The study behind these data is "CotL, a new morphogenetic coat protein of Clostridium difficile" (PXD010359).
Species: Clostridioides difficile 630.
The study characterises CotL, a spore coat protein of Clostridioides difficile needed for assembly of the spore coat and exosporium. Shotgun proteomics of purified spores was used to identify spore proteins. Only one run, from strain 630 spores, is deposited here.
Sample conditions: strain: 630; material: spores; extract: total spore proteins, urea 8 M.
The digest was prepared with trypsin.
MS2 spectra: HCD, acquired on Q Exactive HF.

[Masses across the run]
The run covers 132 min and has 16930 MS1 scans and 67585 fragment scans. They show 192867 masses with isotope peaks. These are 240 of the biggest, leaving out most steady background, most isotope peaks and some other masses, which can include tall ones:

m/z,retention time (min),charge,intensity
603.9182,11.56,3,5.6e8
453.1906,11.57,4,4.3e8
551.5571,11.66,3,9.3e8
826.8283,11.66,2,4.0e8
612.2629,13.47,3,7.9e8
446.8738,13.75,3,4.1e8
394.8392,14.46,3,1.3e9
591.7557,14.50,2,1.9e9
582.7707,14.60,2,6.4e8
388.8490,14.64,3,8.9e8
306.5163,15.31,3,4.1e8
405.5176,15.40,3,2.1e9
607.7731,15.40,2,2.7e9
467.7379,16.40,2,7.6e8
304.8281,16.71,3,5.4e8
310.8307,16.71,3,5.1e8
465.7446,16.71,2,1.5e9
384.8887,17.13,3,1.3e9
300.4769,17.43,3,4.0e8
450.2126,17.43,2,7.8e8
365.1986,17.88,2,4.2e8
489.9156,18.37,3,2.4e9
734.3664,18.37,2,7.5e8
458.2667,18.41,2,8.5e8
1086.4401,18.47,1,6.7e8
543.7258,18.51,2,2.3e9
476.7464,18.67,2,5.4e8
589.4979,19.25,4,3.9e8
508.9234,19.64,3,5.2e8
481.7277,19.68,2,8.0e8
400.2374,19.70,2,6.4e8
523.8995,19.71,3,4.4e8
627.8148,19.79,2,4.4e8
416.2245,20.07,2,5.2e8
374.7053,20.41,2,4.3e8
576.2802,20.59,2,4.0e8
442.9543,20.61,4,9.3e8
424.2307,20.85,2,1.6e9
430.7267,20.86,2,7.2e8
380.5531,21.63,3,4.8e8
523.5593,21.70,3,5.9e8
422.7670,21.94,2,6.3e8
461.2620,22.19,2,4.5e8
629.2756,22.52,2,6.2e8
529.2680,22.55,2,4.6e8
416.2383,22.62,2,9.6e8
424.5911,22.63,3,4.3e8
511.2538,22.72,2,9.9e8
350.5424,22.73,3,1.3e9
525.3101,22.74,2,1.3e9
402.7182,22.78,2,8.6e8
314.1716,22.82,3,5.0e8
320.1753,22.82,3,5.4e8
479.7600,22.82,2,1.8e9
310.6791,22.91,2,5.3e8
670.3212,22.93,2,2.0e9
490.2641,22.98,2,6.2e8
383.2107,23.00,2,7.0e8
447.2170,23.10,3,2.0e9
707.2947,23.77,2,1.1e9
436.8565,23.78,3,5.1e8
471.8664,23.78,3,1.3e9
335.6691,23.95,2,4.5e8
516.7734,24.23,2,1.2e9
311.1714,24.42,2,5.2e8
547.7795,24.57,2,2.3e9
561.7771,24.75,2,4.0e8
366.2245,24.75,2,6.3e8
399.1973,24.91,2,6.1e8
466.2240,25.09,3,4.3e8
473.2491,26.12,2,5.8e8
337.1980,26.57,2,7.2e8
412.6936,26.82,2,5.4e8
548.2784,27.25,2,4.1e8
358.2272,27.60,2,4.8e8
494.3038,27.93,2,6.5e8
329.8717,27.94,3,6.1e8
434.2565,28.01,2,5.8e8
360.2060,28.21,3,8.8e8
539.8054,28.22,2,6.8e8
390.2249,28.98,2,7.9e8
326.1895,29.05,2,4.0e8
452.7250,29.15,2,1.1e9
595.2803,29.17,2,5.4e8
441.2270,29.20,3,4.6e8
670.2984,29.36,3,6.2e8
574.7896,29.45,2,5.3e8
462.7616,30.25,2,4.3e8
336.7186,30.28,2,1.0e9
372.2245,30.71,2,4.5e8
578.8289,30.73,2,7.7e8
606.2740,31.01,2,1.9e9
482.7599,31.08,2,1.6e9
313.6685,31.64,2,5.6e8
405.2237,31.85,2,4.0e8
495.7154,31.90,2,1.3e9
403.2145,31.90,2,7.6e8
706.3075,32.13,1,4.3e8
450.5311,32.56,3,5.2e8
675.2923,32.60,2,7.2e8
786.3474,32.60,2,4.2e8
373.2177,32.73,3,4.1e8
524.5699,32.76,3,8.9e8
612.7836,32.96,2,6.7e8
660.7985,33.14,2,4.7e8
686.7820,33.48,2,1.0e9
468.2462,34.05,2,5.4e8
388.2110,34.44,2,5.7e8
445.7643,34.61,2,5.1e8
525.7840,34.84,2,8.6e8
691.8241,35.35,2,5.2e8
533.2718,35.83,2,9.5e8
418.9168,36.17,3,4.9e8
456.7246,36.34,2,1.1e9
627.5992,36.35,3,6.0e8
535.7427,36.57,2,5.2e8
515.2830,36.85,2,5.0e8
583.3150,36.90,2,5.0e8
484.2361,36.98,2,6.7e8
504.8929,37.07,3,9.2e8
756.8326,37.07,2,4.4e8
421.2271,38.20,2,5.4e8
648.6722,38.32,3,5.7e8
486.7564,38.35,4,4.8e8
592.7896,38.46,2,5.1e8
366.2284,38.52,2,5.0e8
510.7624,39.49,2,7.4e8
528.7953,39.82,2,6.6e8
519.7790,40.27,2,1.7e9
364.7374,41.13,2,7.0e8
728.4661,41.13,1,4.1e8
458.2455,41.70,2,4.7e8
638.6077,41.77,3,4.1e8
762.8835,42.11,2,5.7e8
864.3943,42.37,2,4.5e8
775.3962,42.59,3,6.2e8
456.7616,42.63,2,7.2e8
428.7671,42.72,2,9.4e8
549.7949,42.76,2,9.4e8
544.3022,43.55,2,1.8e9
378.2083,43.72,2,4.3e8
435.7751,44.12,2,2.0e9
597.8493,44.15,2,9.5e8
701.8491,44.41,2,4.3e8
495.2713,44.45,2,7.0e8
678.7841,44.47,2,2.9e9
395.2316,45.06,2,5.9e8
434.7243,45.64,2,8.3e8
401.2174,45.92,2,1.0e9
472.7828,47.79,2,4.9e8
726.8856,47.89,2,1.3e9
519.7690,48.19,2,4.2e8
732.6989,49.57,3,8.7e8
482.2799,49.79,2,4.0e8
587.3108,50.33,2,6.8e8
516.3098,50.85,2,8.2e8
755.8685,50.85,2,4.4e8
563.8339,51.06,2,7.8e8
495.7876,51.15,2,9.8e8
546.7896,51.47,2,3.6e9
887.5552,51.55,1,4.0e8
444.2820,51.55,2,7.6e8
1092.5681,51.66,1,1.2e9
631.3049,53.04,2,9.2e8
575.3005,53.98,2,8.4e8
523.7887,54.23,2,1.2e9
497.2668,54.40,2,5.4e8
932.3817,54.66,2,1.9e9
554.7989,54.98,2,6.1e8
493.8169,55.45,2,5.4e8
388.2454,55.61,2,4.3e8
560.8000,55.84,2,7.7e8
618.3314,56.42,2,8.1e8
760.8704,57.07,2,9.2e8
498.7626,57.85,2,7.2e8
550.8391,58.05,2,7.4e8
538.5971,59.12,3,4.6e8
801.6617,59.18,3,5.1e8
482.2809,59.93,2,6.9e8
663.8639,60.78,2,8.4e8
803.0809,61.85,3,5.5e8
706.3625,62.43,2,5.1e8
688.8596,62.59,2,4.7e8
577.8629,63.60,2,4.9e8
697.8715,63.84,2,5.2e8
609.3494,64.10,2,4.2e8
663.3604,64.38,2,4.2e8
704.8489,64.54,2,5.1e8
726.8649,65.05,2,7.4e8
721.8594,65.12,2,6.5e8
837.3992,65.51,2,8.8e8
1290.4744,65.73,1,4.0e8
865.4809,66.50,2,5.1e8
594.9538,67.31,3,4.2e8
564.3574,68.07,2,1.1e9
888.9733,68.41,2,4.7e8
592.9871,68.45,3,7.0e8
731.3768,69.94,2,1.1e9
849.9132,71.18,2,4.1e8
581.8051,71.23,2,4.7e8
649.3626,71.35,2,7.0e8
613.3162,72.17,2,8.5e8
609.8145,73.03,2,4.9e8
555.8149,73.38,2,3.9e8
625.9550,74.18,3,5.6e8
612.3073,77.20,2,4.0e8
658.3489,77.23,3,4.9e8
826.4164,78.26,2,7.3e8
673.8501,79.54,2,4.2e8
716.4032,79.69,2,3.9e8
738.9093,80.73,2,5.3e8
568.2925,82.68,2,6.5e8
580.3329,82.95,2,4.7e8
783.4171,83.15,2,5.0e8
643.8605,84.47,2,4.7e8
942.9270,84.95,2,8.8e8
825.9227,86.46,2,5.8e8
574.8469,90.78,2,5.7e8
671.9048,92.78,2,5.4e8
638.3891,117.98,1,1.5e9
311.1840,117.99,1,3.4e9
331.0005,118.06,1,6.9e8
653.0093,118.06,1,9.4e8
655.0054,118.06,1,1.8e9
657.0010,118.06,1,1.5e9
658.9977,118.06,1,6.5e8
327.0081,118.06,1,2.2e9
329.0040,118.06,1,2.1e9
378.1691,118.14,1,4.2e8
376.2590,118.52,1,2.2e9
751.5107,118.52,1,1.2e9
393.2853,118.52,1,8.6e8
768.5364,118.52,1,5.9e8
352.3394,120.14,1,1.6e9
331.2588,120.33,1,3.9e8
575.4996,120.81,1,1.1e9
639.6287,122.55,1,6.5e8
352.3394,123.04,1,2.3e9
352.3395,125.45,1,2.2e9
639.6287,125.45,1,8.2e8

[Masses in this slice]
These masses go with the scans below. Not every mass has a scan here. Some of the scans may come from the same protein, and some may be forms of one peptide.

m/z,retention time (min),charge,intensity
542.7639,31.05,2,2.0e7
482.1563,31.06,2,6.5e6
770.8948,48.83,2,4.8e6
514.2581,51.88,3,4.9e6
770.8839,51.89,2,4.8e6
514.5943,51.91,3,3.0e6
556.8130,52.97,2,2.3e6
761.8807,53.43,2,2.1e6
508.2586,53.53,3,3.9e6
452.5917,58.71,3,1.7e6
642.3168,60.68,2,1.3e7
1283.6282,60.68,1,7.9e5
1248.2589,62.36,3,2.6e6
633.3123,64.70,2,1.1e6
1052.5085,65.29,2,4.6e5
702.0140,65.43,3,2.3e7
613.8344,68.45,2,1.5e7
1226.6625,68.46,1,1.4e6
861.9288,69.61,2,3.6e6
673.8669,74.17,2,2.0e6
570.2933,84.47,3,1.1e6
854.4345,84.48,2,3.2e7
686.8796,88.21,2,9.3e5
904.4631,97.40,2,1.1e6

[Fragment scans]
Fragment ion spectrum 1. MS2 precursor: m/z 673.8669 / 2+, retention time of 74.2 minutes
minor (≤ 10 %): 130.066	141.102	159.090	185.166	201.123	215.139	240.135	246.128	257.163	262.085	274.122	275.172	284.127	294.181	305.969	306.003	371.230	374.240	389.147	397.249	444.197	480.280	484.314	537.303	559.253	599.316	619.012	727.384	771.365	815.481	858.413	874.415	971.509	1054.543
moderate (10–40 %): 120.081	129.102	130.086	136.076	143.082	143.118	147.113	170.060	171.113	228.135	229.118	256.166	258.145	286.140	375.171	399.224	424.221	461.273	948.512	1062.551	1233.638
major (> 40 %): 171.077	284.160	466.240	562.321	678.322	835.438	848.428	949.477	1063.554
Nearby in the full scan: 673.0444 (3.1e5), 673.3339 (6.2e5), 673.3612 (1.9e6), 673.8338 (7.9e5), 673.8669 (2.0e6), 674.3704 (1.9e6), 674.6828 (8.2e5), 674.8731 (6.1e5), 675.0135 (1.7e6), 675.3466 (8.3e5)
Top candidate: IGIDIC[Carbamidomethyl]ITSVQK - 90%
Source protein: Serine-pyruvate aminotransferase (CD630_09940, Q18AJ4)
Fragment assignments:
ion	m/z
y9+	1063.554
y7+	835.438
y5+	562.321
b4+	399.224
y1-H2O+	129.102
b2+	171.113
GID internal	286.140
y4+	461.273
y1+	147.113
y8+	948.512
y2-NH3+	258.145
C[Carbamidomethyl]IT internal	375.171
a2+	143.118
y1-NH3+	130.086
y2-H2O+	257.163
y3+	374.240
y2+	275.172
a4+	371.230
DIC[Carbamidomethyl] internal	389.147

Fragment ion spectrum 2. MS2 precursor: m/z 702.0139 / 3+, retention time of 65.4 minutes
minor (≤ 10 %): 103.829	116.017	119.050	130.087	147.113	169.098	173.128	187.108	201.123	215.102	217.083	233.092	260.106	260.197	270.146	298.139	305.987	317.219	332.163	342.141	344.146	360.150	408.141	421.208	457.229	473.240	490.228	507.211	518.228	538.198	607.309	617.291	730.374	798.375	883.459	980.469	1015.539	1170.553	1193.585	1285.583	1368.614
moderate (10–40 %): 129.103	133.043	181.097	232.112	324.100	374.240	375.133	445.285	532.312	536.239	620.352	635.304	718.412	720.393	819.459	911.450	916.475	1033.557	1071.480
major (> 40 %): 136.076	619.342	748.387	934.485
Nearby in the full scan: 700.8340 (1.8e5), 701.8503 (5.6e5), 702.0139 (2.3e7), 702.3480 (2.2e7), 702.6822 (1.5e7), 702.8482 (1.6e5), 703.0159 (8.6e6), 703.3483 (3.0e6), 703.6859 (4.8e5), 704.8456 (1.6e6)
Top candidate: KYEDVIYC[Carbamidomethyl]VDTVSSAGGIK - 99%
Source protein: Serine-pyruvate aminotransferase (CD630_09940, Q18AJ4)
Fragment assignments:
ion	m/z
y7+	619.342
y10+	934.485
b6+	748.387
immonium Y	136.076
b7+	911.450
b5+	635.304
y8+	718.412
immonium C(cam)	133.043
y9+	819.459
y6+	532.312
b8+	1071.480
y11+	1033.557
y4+	374.240
y10-H2O+	916.475
y1-H2O+	129.103
YC[Carbamidomethyl] internal	324.100
C[Carbamidomethyl]VD internal	375.133
b4+	536.239
a6+	720.393
TV-CO internal	173.128
y11-H2O+	1015.539
y1+	147.113
b9+	1170.553
DT internal	217.083
y3+	317.219
y12+	1193.585
b4-NH3++	260.106
b11-H2O+	1368.614
YC[Carbamidomethyl]VD internal	538.198
b3+	421.208
b6-H2O+	730.374
b5-H2O+	617.291
y1-NH3+	130.087
b4-H2O+	518.228
YEDV internal	507.211
y2+	260.197
a7+	883.459
a5+	607.309
b10+	1285.583
YED internal	408.141
VS internal	187.108
EDV internal	344.146
DV internal	215.102
TV internal	201.123
VS-H2O internal	169.098
EDVI internal	457.229

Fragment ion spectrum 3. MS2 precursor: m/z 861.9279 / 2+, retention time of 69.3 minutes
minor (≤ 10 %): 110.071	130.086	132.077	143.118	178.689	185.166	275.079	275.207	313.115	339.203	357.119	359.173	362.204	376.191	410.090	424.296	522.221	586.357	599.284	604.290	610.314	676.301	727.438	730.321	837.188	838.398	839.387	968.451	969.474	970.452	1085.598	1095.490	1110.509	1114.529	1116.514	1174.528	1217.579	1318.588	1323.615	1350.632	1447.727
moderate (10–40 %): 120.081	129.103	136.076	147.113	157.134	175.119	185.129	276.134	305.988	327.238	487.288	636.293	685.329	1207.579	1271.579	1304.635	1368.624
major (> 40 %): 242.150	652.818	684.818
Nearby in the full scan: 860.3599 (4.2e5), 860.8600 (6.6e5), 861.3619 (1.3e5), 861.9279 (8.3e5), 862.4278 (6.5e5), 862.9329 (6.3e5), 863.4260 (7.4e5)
Top candidate: ALGLPPGM[Oxidation]SIC[Carbamidomethyl]TFSQK - 95%
Source protein: Serine-pyruvate aminotransferase (CD630_09940, Q18AJ4)
Fragment assignments:
ion	m/z
y12++	684.818
b3+	242.150
y12-CH4SO++	652.818
y12-CH4SO+	1304.635
immonium F	120.081
y12+	1368.624
b2+	185.129
y1-H2O+	129.103
y1+	147.113
a2+	157.134
y11++	636.293
y11-CH4SO+	1207.579
y11+	1271.579
y3+	362.204
y10+	1174.528
y11-CH4SO++	604.290
y1-NH3+	130.086
y12-NH3++	676.301
y5+	610.314
y12-H2O+	1350.632
PPGM[Oxidation]SI internal	599.284

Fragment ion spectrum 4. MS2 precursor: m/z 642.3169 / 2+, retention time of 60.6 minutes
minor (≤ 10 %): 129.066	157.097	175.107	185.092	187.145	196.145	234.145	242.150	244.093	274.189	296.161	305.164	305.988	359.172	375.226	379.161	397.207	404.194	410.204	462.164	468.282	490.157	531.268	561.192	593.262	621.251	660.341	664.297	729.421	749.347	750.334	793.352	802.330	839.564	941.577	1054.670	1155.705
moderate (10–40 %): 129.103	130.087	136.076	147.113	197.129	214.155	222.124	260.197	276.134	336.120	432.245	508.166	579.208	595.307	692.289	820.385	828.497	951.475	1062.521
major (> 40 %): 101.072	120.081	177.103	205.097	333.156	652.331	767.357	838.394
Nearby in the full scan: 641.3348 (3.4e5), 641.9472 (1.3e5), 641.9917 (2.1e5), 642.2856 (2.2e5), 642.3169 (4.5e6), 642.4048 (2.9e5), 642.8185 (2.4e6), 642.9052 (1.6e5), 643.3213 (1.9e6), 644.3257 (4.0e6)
Top candidate: GFQIAN[Deamidated]GYGDLK - 99%
Source protein: Serine-pyruvate aminotransferase (CD630_09940, Q18AJ4)
Fragment assignments:
ion	m/z
a2+	177.103
y8+	838.394
immonium Q	101.072
y7+	767.357
b3+	333.156
immonium F	120.081
y6+	652.331
b2+	205.097
y2+	260.197
y9+	951.475
y1-H2O+	129.103
y1+	147.113
immonium Y	136.076
QI-CO internal	214.155
y1-NH3+	130.087
y4+	432.245
FQ internal	276.134
y5+	595.307
y10-NH3+	1062.521
N[Deamidated]GY internal	336.120
y8-H2O+	820.385
y10-H2O++	531.268
QI internal	242.150
y7-NH3+	750.334
a3+	305.164
AN[Deamidated]G internal	244.093
y3+	375.226
y7-H2O+	749.347

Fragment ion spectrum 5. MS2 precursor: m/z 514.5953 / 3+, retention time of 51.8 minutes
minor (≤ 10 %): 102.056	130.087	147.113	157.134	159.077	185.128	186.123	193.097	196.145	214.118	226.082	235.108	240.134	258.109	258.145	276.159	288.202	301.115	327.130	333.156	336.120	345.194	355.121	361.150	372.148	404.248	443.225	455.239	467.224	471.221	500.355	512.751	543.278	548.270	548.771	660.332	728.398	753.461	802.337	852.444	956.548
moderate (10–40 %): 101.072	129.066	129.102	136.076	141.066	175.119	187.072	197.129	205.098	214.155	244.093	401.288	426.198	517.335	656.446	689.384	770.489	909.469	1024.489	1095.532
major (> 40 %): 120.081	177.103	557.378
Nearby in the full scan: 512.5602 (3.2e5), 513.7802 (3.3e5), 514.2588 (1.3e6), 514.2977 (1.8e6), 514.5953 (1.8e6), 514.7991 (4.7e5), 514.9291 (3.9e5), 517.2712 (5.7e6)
Top candidate: GFQIAN[Deamidated]GYGDLKEK selected as M+1 - 90%
Source protein: Serine-pyruvate aminotransferase (CD630_09940, Q18AJ4)
Fragment assignments:
ion	m/z
immonium F	120.081
a2+	177.103
immonium Y	136.076
y6+	689.384
y1-H2O+	129.102
immonium Q	101.072
y8+	909.469
y4+	517.335
AN[Deamidated] internal	187.072
y9+	1024.489
AN[Deamidated]G internal	244.093
b2+	205.098
y10+	1095.532
immonium E	102.056
IA-CO internal	157.134
y2-H2O+	258.145
y8++	455.239
y1+	147.113
y1-NH3+	130.087
y3+	404.248
b3+	333.156
y2+	276.159
y9++	512.751
AN[Deamidated]-CO internal	159.077
y7+	852.444
y10++ 13C	548.771
IA internal	185.128
y10++	548.270
y12-NH3++	660.332
N[Deamidated]GY internal	336.120
y6++	345.194

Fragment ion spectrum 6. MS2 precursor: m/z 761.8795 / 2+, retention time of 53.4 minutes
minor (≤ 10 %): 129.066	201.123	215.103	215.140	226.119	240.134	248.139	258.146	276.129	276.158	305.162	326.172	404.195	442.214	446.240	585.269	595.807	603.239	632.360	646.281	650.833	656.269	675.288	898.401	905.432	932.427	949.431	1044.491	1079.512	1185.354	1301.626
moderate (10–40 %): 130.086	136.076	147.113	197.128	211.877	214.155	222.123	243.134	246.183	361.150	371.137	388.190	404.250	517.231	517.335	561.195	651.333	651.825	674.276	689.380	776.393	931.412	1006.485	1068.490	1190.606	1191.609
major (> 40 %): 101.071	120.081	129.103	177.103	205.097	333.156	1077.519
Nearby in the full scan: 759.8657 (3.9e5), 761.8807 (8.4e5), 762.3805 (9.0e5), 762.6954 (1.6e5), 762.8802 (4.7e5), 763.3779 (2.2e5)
Compared with scan 4, the neutral mass is about 239.13 Da heavier. Shared peaks include that scan's b2+, b3+ and y1+. Moved by the same mass: scan 4's y7+ to 1006.485 (y9+ here), y8+ to 1077.519 (y10+ here), y9+ to 1190.606 (y11+ here).
Top candidate: GFQIAN[Ammonia-loss]GYGDLKEK - 70%; anything else - 30%
Source protein: Serine-pyruvate aminotransferase (CD630_09940, Q18AJ4), if the peptide is right
Fragment assignments:
ion	m/z
a2+	177.103
immonium Q	101.071
y10+	1077.519
b3+	333.156
b2+	205.097
y1-H2O+	129.103
immonium F	120.081
y11+ 13C	1191.609
y11+	1190.606
y4+	517.335
y9+	1006.485
y3+	404.250
y1+	147.113
y1-NH3+	130.086
y6+	689.380
immonium Y	136.076
y12-H2O++	650.833
y2-H2O+	258.146
y2+	276.158
y12-NH3+	1301.626
y5+	632.360
y11++	595.807
a3+	305.162
b4+	446.240

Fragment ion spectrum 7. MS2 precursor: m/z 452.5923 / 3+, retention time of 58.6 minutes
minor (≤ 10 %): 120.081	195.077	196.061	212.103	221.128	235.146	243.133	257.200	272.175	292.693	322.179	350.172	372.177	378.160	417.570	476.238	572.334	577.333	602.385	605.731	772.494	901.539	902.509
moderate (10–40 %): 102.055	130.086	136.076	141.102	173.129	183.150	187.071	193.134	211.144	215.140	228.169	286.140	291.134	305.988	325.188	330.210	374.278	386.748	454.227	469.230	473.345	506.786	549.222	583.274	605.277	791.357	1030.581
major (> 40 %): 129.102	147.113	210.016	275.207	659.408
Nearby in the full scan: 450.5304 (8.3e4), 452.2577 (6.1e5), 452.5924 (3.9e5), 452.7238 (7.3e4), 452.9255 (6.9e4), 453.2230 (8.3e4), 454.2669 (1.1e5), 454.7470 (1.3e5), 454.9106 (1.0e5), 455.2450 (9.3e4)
Top candidate: NPIEEIGEVVKK selected as M+1 - 99%
Source protein: Serine-pyruvate aminotransferase (CD630_09940, Q18AJ4)
Fragment assignments:
ion	m/z
y1-H2O+	129.102
y6+	659.408
y1+	147.113
y2+	275.207
y4+	473.345
y9-H2O++	506.786
y3+	374.278
immonium E	102.055
y6++	330.210
PI-CO internal	183.150
GEV internal	286.140
y7++	386.748
VK internal	228.169
PIEE internal	469.230
b3+	325.188
b5+	583.274
GE internal	187.071
b4+	454.227
IE-CO internal	215.140
y1-NH3+	130.086
PI internal	211.144
y9+	1030.581
IEE internal	372.177
y7+	772.494
y2-H2O+	257.200
y5+	602.385
b2-NH3+	195.077
y8+	901.539
y5-H2O++	292.693
IE internal	243.133
b2+	212.103
y10++	572.334

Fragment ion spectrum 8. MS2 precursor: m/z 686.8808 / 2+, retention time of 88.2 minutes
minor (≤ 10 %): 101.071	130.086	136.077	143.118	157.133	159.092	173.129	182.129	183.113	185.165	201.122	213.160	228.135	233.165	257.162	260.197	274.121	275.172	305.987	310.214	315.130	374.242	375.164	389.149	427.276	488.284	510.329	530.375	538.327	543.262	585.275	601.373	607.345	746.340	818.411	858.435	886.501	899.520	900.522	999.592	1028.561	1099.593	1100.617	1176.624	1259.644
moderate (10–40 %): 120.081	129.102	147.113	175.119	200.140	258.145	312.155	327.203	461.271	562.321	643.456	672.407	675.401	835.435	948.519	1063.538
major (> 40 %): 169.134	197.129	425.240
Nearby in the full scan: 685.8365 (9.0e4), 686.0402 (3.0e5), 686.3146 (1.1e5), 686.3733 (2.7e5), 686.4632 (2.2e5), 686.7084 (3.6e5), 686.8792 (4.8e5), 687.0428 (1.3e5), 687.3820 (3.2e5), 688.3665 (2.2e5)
Against scan 1, this peptide measures about 26.03 Da heavier. Shared peaks include scan 1's y1+, y2+, y3+, y4+, y5+, y7+, y8+ and y9+.
Top candidate: [Delta:H(2)C(2)]-IGIDIC[Carbamidomethyl]ITSVQK - 90%
Source protein: Serine-pyruvate aminotransferase (CD630_09940, Q18AJ4)
Fragment assignments:
ion	m/z
b2+	197.129
b4+	425.240
a2+	169.134
y7+	835.435
y9+	1063.538
y1-H2O+	129.102
y5+	562.321
y8+	948.519
y1+	147.113
y6+	675.401
y4+	461.271
VQ-CO internal	200.140
y2-NH3+	258.145
y2-H2O+	257.162
VQ internal	228.135
y10+	1176.624
DIC[Carbamidomethyl] internal	389.149
b3+	310.214
y2+	275.172
immonium Q	101.071
a5+	510.329
y1-NH3+	130.086
y3+	374.242
IC[Carbamidomethyl] internal	274.121
b5+	538.327
y7-NH3+	818.411

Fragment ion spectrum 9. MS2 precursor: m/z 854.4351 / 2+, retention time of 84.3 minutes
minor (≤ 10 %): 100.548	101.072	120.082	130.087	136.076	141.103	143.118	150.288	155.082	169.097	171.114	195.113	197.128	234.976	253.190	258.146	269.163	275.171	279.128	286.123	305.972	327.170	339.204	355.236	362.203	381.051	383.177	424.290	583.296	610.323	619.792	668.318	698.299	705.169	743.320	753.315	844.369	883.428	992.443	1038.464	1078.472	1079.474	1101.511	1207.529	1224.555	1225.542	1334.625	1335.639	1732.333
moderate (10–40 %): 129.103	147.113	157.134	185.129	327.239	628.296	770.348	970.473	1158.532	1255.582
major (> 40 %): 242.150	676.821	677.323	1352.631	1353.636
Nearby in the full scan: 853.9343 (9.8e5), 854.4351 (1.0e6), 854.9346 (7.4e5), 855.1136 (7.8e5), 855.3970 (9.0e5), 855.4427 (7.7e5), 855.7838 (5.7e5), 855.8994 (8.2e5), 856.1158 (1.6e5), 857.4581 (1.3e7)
Top candidate: ALGLPPGMSIC[Carbamidomethyl]TFSQK selected as M+1 - 99%
Source protein: Serine-pyruvate aminotransferase (CD630_09940, Q18AJ4)
Fragment assignments:
ion	m/z
y12++ 13C	677.323
b3+	242.150
y12++	676.821
y12+ 13C	1353.636
y12+	1352.631
b2+	185.129
a4+	327.239
a2+	157.134
y11+	1255.582
y11++	628.296
y1-H2O+	129.103
y1+	147.113
y10+	1158.532
y6+	770.348
y8+	970.473
y3+	362.203
LG-CO internal	143.118
y12-NH3++	668.318
immonium F	120.082
PPGM internal	383.177
y5+	610.323
b4+	355.236
y12-H2O+ 13C	1335.639
y7+	883.428
PG internal	155.082
y2-NH3+	258.146
y1-NH3+	130.087
y9+	1101.511
y12-H2O+	1334.625
LG internal	171.114
y11-NH3++	619.792
y6-NH3+	753.315
PP internal	195.113
immonium Q	101.072
PGM internal	286.123
y2+	275.171

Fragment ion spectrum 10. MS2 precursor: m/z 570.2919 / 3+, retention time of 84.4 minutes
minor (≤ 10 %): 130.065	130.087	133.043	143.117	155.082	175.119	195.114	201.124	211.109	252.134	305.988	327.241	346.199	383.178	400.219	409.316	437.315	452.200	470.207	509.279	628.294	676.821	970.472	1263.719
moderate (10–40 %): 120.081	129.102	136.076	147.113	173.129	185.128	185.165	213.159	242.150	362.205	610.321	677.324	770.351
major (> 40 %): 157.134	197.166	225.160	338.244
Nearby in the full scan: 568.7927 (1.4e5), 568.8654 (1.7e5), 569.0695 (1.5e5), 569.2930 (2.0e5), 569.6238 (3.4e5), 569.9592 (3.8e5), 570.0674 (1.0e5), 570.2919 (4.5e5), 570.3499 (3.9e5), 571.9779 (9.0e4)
Top candidate: ALGLPPGMSIC[Carbamidomethyl]TFSQK selected as M+2 - 99%
Source protein: Serine-pyruvate aminotransferase (CD630_09940, Q18AJ4)
Fragment assignments:
ion	m/z
a2+	157.134
b3+	242.150
y1-H2O+	129.102
y6+	770.351
b2+	185.128
immonium F	120.081
y12++ 13C	677.324
y3+	362.205
y5+	610.321
y1+	147.113
y1-NH3+	130.087
PPGMS internal	470.207
y11++	628.294
y4+	509.279
immonium C(cam)	133.043
y8+	970.472
y12++	676.821
PPGM internal	383.178
PPG internal	252.134

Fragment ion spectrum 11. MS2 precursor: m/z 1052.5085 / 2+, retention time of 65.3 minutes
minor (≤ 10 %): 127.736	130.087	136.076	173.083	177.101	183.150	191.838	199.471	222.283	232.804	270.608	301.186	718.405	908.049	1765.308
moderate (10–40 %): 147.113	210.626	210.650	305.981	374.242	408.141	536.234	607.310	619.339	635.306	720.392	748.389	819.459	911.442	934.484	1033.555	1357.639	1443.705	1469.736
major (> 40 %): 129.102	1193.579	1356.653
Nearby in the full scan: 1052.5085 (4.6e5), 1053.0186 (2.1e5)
Same neutral mass as scan 2, at another charge and at about the same time. The peaks in common include scan 2's y1+, y4+, y7+, y8+, y9+, y10+, y11+ and y12+.
Top candidate: KYEDVIYC[Carbamidomethyl]VDTVSSAGGIK - 90%
Source protein: Serine-pyruvate aminotransferase (CD630_09940, Q18AJ4)
Fragment assignments:
ion	m/z
y13+	1356.653
y12+	1193.579
y1-H2O+	129.102
y14+	1469.736
b5+	635.306
y10+	934.484
y7+	619.339
b4+	536.234
b6+	748.389
y9+	819.459
y11+	1033.555
YED internal	408.141
y1+	147.113
y4+	374.242
a5+	607.310
b7+	911.442
a6+	720.392
immonium Y	136.076
y8+	718.405
y1-NH3+	130.087

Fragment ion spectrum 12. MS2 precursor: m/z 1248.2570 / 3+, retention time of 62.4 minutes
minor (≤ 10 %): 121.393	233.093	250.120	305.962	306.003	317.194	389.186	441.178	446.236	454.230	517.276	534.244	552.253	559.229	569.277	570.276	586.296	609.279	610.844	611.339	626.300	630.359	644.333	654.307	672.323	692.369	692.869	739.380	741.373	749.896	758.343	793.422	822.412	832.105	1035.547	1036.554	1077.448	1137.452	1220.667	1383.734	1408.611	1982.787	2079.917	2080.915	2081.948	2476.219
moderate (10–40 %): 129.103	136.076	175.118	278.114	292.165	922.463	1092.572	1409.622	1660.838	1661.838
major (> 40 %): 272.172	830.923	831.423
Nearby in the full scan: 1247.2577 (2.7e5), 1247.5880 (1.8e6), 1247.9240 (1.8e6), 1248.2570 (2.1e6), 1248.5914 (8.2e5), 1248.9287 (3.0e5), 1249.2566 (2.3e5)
Top candidate: unidentified

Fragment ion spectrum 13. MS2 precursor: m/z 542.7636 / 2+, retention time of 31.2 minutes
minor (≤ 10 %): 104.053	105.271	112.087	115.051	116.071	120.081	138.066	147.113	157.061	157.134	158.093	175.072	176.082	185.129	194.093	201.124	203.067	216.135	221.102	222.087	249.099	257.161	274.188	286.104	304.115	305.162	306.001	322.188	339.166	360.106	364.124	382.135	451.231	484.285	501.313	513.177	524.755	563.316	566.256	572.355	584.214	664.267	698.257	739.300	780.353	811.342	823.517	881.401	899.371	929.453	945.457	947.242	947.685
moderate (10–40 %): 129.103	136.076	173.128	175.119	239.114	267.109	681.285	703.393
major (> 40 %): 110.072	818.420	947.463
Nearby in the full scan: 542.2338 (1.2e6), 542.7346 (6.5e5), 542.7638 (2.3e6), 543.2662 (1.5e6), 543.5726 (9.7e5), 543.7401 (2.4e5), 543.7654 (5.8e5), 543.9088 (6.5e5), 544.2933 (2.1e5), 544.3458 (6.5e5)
Top candidate: HEDMANLVR - 99%
Source protein: Serine-pyruvate aminotransferase (CD630_09940, Q18AJ4)
Fragment assignments:
ion	m/z
immonium H	110.072
y8+	947.463
y7+	818.420
y1+	175.119
y6+	703.393
b2+	267.109
a2+	239.114
b2-H2O+	249.099
y5+	572.355
b3+	382.135
b3-H2O+	364.124
b6+	698.257
y8-H2O+	929.453
b7+	811.342
y1-NH3+	158.093
y4+	501.313
y2-NH3+	257.161
immonium M	104.053
y2+	274.188
y4-NH3+	484.285
b4+	513.177
immonium R-NH3	112.087
b5+	584.214
Another precursor seems to contribute: SDTVDDEFR/2 at m/z 542.23, with b2+ 203.067, b3+ 304.115, y2+ 322.188, y3+ 451.231, y4+ 566.256, y5+ 681.285, y6+ 780.353, y7+ 881.401

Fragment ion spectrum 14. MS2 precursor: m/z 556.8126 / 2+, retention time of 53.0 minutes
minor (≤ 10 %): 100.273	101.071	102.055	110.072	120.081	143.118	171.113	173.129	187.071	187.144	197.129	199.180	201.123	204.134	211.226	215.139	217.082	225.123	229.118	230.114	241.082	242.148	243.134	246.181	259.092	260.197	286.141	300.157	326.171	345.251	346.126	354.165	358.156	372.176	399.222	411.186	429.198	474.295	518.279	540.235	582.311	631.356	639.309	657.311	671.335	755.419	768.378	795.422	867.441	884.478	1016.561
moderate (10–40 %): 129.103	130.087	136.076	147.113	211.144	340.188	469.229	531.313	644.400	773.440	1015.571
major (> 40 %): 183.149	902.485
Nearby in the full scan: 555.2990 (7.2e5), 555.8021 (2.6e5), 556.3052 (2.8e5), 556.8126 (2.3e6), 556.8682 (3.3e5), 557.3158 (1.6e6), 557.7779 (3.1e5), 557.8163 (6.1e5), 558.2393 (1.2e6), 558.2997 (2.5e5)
Top candidate: PIEEIGEVVK - 99%
Source protein: Serine-pyruvate aminotransferase (CD630_09940, Q18AJ4)
Fragment assignments:
ion	m/z
a2+	183.149
y8+	902.485
y1-H2O+	129.103
b2+	211.144
y9+	1015.571
y1+	147.113
y1-NH3+	130.087
y7+	773.440
y6+	644.400
y5+	531.313
b4+	469.229
b3+	340.188
y2+	246.181
GEV internal	286.141
y3+	345.251
IG-CO internal	143.118
IE-CO internal	215.139
y8-H2O+	884.478
IEE internal	372.176
GE internal	187.071
EE internal	259.092
b7+	768.378
EIG internal	300.157
IEE-H2O internal	354.165
b5+	582.311
IE internal	243.134
EV-CO internal	201.123
IE-H2O internal	225.123
IGEV internal	399.222
EEIG internal	429.198
IG internal	171.113
immonium E	102.055
y7-H2O+	755.419
EV internal	229.118
b8+	867.441
y4+	474.295
EE-H2O internal	241.082

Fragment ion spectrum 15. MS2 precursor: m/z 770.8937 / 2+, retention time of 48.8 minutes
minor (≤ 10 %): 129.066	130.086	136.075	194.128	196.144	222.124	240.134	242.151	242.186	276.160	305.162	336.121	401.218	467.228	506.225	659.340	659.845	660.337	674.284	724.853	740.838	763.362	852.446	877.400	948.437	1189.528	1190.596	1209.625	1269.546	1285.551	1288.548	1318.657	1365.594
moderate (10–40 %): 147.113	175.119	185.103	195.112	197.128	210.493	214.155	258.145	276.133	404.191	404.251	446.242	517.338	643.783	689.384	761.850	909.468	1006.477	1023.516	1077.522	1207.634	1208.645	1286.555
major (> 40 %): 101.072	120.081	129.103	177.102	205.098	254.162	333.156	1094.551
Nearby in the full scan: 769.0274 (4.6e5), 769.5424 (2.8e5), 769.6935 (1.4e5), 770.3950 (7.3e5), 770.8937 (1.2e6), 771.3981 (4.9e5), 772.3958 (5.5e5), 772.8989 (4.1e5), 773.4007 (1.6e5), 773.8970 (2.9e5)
Top candidate: GFQIANGYGDLKEK selected as M+1 - 99%
Source protein: Serine-pyruvate aminotransferase (CD630_09940, Q18AJ4)
Fragment assignments:
ion	m/z
immonium Q	101.072
b3+	333.156
a2+	177.102
y10+	1094.551
b2+	205.098
immonium F	120.081
y1-H2O+	129.103
y9+	1023.516
y8+	909.468
y4+	517.338
y11+ 13C	1208.645
y11+	1207.634
y3+	404.251
y6+	689.384
QI-CO internal	214.155
y10-NH3+	1077.522
b4+	446.242
y1+	147.113
y2-H2O+	258.145
FQ internal	276.133
y9-NH3+	1006.477
y12-NH3++	659.845
y7+	852.446
immonium Y	136.075
y1-NH3+	130.086
y11-NH3+	1190.596
a3+	305.162
y2+	276.160
y12-NH3+	1318.657
LK internal	242.186
QI internal	242.151
y12-H2O++	659.340
YGD internal	336.121

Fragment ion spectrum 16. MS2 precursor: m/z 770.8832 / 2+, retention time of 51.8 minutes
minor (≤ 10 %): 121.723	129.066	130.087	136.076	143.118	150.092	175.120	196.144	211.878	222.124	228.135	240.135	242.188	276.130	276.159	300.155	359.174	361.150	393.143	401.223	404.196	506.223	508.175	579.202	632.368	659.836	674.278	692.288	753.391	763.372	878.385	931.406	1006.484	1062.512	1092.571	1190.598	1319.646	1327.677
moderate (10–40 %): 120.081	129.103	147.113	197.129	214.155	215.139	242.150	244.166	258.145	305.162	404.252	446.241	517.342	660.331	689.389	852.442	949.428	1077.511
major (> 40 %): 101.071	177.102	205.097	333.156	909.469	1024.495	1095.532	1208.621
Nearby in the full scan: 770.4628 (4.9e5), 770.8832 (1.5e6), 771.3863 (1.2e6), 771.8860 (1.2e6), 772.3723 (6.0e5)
Against scan 4, the neutral mass is about 257.13 Da heavier. Shared peaks include scan 4's b2+, b3+ and y1+. Moved by the same mass: that scan's y2+ to 517.342 (y4+ here), y3+ to 632.368 (y5+ here), y4+ to 689.389 (y6+ here), y5+ to 852.442 (y7+ here), y6+ to 909.469 (y8+ here).
Top candidate: GFQIAN[Deamidated]GYGDLKEK - 99%
Source protein: Serine-pyruvate aminotransferase (CD630_09940, Q18AJ4)
Fragment assignments:
ion	m/z
y10+	1095.532
b3+	333.156
a2+	177.102
immonium Q	101.071
y8+	909.469
b2+	205.097
y9+	1024.495
y11+	1208.621
y1-H2O+	129.103
y4+	517.342
immonium F	120.081
y6+	689.389
y3+	404.252
y12-NH3++	660.331
y2-H2O+	258.145
b4+	446.241
QI-CO internal	214.155
y10-H2O+	1077.511
y7+	852.442
y1+	147.113
QI internal	242.150
a3+	305.162
y2+	276.159
y12-H2O++	659.836
immonium Y	136.076
y12-NH3+	1319.646
N[Deamidated]GYG internal	393.143
LK internal	242.188
y9-H2O+	1006.484
y1-NH3+	130.087
IAN[Deamidated] internal	300.155
y11-H2O+	1190.598
y5+	632.368

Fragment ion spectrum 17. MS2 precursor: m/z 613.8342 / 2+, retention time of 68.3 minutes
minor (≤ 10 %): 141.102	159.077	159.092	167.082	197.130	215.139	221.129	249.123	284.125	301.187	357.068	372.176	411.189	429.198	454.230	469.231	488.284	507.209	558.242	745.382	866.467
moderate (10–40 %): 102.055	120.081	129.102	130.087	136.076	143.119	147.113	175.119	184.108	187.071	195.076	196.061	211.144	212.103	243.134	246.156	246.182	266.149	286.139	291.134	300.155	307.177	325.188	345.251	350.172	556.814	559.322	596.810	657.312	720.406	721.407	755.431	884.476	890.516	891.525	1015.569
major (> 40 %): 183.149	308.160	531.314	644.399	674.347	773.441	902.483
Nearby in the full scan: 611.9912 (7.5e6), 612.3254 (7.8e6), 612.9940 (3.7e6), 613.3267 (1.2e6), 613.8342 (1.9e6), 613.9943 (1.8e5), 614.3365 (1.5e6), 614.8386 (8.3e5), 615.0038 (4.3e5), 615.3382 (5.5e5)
Relative to scan 14, the neutral mass is about 114.04 Da heavier. The peaks in common include that scan's y1+, y2+, y3+, y5+, y6+, y7+, y8+ and y9+. Shifted by that mass: that scan's b2+ to 325.188 (b3+ here), b3+ to 454.230 (b4+ here).
Top candidate: NPIEEIGEVVK - 99%
Source protein: Serine-pyruvate aminotransferase (CD630_09940, Q18AJ4)
Fragment assignments:
ion	m/z
y8+	902.483
y6+	644.399
y5+	531.314
b3-NH3+	308.160
PI-CO internal	183.149
y7+	773.441
y1+	147.113
y8-H2O+	884.476
b3+	325.188
y9+	1015.569
y1-H2O+	129.102
y1-NH3+	130.087
y2+	246.182
b2+	212.103
a2+	184.108
y3+	345.251
y10++	556.814
immonium E	102.055
PI internal	211.144
b2-NH3+	195.076
b3-H2O+	307.177
GEV internal	286.139
GE internal	187.071
y7-H2O+	755.431
EIG internal	300.155
IE internal	243.134
IE-CO internal	215.139
b4+	454.230
IEE internal	372.176
PIEE internal	469.231
GE-CO internal	159.077
EEIG internal	429.198

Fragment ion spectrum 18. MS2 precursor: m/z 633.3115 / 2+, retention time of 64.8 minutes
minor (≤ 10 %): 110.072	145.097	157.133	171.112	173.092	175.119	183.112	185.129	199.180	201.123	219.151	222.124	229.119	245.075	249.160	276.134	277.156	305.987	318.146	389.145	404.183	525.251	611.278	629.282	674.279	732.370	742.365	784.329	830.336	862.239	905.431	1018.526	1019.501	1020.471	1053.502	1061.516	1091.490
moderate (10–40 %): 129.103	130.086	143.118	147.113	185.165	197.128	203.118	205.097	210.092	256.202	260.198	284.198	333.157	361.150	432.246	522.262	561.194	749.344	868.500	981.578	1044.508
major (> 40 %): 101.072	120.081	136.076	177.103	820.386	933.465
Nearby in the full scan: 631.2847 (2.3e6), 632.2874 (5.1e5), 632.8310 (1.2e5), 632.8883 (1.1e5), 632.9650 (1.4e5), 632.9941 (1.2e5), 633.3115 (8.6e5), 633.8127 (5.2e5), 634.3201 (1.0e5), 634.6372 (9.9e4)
Relative to scan 4, the neutral mass is about 18.01 Da lighter. Shared peaks include that scan's b2+, b3+, y1+, y2+ and y4+. Shifted by that mass: that scan's y7+ to 749.344, y8+ to 820.386, y9+ to 933.465.
Top candidate: GFQIAN[Ammonia-loss]GYGDLK - 70%; anything else - 30%
Source protein: Serine-pyruvate aminotransferase (CD630_09940, Q18AJ4), if the peptide is right
Fragment assignments:
ion	m/z
immonium F	120.081
y8+	820.386
a2+	177.103
immonium Y	136.076
y9+	933.465
immonium Q	101.072
y1-H2O+	129.103
y2+	260.198
b3+	333.157
b2+	205.097
y7+	749.344
y1+	147.113
y10-H2O++	522.262
y4+	432.246
y1-NH3+	130.086
y10-NH3+	1044.508
DL-CO internal	201.123
IA internal	185.129
DL internal	229.119
FQ internal	276.134
IA-CO internal	157.133
AN[Ammonia-loss]GY internal	389.145

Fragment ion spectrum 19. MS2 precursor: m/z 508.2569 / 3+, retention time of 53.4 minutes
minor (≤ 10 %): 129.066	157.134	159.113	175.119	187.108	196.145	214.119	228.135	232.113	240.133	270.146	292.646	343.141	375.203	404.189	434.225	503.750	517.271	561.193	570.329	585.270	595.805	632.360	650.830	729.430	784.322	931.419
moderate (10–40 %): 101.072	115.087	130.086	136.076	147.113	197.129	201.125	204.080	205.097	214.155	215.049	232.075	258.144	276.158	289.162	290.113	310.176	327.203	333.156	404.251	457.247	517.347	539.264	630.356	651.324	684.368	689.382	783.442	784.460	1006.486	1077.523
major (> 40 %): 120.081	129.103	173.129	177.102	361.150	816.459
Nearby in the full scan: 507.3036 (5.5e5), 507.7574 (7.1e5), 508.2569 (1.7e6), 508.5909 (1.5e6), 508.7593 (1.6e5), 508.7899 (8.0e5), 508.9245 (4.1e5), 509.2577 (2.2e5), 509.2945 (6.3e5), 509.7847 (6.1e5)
Relative to scan 16, this peptide measures about 18.00 Da lighter. Recurring here: scan 16's b2+, b3+, y1+, y2+, y3+, y5+ and y6+. Shifted by that mass: scan 16's y9+ to 1006.486, y10+ to 1077.523.
Top candidate: GFQIAN[Ammonia-loss]GYGDLKEK - 70%; anything else - 30%
Source protein: Serine-pyruvate aminotransferase (CD630_09940, Q18AJ4), if the peptide is right
Fragment assignments:
ion	m/z
immonium F	120.081
a2+	177.102
y1-H2O+	129.103
y6+	689.382
y10+	1077.523
immonium Q	101.072
y10++	539.264
y1+	147.113
b2+	205.097
immonium Y	136.076
y9+	1006.486
y3+	404.251
y1-NH3+	130.086
y12-NH3++	651.324
y2-H2O+	258.144
y2+	276.158
b3+	333.156
y11++	595.805
y9++	503.750
y5+	632.360
b5+	517.271
y12-H2O++	650.830

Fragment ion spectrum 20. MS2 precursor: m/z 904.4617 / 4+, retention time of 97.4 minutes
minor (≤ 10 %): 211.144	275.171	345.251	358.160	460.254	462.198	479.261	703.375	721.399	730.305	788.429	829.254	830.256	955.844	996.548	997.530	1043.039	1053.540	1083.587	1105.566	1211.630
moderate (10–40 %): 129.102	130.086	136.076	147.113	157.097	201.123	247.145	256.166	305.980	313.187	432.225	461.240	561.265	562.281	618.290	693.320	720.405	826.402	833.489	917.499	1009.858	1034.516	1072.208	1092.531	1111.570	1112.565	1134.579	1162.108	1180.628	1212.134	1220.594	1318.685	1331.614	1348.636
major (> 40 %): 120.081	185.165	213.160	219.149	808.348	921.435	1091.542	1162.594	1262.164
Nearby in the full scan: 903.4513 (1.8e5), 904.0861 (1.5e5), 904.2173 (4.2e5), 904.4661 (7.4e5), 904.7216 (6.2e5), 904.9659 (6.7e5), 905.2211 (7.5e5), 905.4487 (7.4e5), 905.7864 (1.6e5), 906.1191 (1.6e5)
Top candidate: VLSTGEYDLITVTHNETSTGIRNPIEEIGEVVK selected as M+1 - 85%; anything else - 15%
Source protein: Serine-pyruvate aminotransferase (CD630_09940, Q18AJ4)
Fragment assignments:
ion	m/z
a2+	185.165
b10+	1091.542
b2+	213.160
y23++	1262.164
y1-H2O+	129.102
y21++	1162.108
y1+	147.113
y31+++	1134.579
y19-NH3++	1034.516
y24++	1318.685
y22++ 13C	1212.134
y27+++	1009.858
y20++	1111.570
y1-NH3+	130.086
immonium Y	136.076
y22++	1211.630
y19++	1043.039
y30+++	1105.566
y3+	345.251

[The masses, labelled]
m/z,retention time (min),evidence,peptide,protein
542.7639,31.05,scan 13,HEDMANLVR,Serine-pyruvate aminotransferase (Q18AJ4)
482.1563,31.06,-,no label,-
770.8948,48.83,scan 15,GFQIANGYGDLKEK selected as M+1,Serine-pyruvate aminotransferase (Q18AJ4)
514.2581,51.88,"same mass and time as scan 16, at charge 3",GFQIAN[Deamidated]GYGDLKEK,Serine-pyruvate aminotransferase (Q18AJ4)
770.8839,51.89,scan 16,GFQIAN[Deamidated]GYGDLKEK,Serine-pyruvate aminotransferase (Q18AJ4)
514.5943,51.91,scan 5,GFQIAN[Deamidated]GYGDLKEK selected as M+1,Serine-pyruvate aminotransferase (Q18AJ4)
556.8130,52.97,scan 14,PIEEIGEVVK,Serine-pyruvate aminotransferase (Q18AJ4)
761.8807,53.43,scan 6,GFQIAN[Ammonia-loss]GYGDLKEK (uncertain),"Serine-pyruvate aminotransferase (Q18AJ4), if the peptide is right"
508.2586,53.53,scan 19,GFQIAN[Ammonia-loss]GYGDLKEK (uncertain),"Serine-pyruvate aminotransferase (Q18AJ4), if the peptide is right"
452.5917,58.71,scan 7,NPIEEIGEVVKK selected as M+1,Serine-pyruvate aminotransferase (Q18AJ4)
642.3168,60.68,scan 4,GFQIAN[Deamidated]GYGDLK,Serine-pyruvate aminotransferase (Q18AJ4)
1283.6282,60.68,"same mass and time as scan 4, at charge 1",GFQIAN[Deamidated]GYGDLK,Serine-pyruvate aminotransferase (Q18AJ4)
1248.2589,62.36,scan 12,no label,-
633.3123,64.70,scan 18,GFQIAN[Ammonia-loss]GYGDLK (uncertain),"Serine-pyruvate aminotransferase (Q18AJ4), if the peptide is right"
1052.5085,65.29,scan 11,KYEDVIYC[Carbamidomethyl]VDTVSSAGGIK,Serine-pyruvate aminotransferase (Q18AJ4)
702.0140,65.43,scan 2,KYEDVIYC[Carbamidomethyl]VDTVSSAGGIK,Serine-pyruvate aminotransferase (Q18AJ4)
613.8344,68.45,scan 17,NPIEEIGEVVK,Serine-pyruvate aminotransferase (Q18AJ4)
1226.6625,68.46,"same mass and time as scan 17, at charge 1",NPIEEIGEVVK,Serine-pyruvate aminotransferase (Q18AJ4)
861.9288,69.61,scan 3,ALGLPPGM[Oxidation]SIC[Carbamidomethyl]TFSQK,Serine-pyruvate aminotransferase (Q18AJ4)
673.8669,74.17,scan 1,IGIDIC[Carbamidomethyl]ITSVQK,Serine-pyruvate aminotransferase (Q18AJ4)
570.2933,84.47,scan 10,ALGLPPGMSIC[Carbamidomethyl]TFSQK selected as M+2,Serine-pyruvate aminotransferase (Q18AJ4)
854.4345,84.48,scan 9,ALGLPPGMSIC[Carbamidomethyl]TFSQK selected as M+1,Serine-pyruvate aminotransferase (Q18AJ4)
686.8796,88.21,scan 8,[Delta:H(2)C(2)]-IGIDIC[Carbamidomethyl]ITSVQK,Serine-pyruvate aminotransferase (Q18AJ4)
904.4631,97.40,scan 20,VLSTGEYDLITVTHNETSTGIRNPIEEIGEVVK selected as M+1,Serine-pyruvate aminotransferase (Q18AJ4)

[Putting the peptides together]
- Scans 1, 2, 3, 4, 5, 7, 8, 9, 10, 11, 13, 14, 15, 16, 17 and 20: 10 peptides of Serine-pyruvate aminotransferase (CD630_09940, Q18AJ4). These scans cover residues 119-170, 176-203, 265-273 and 315-328 of its 358 residues. Scans 6, 18 and 19 may belong here too.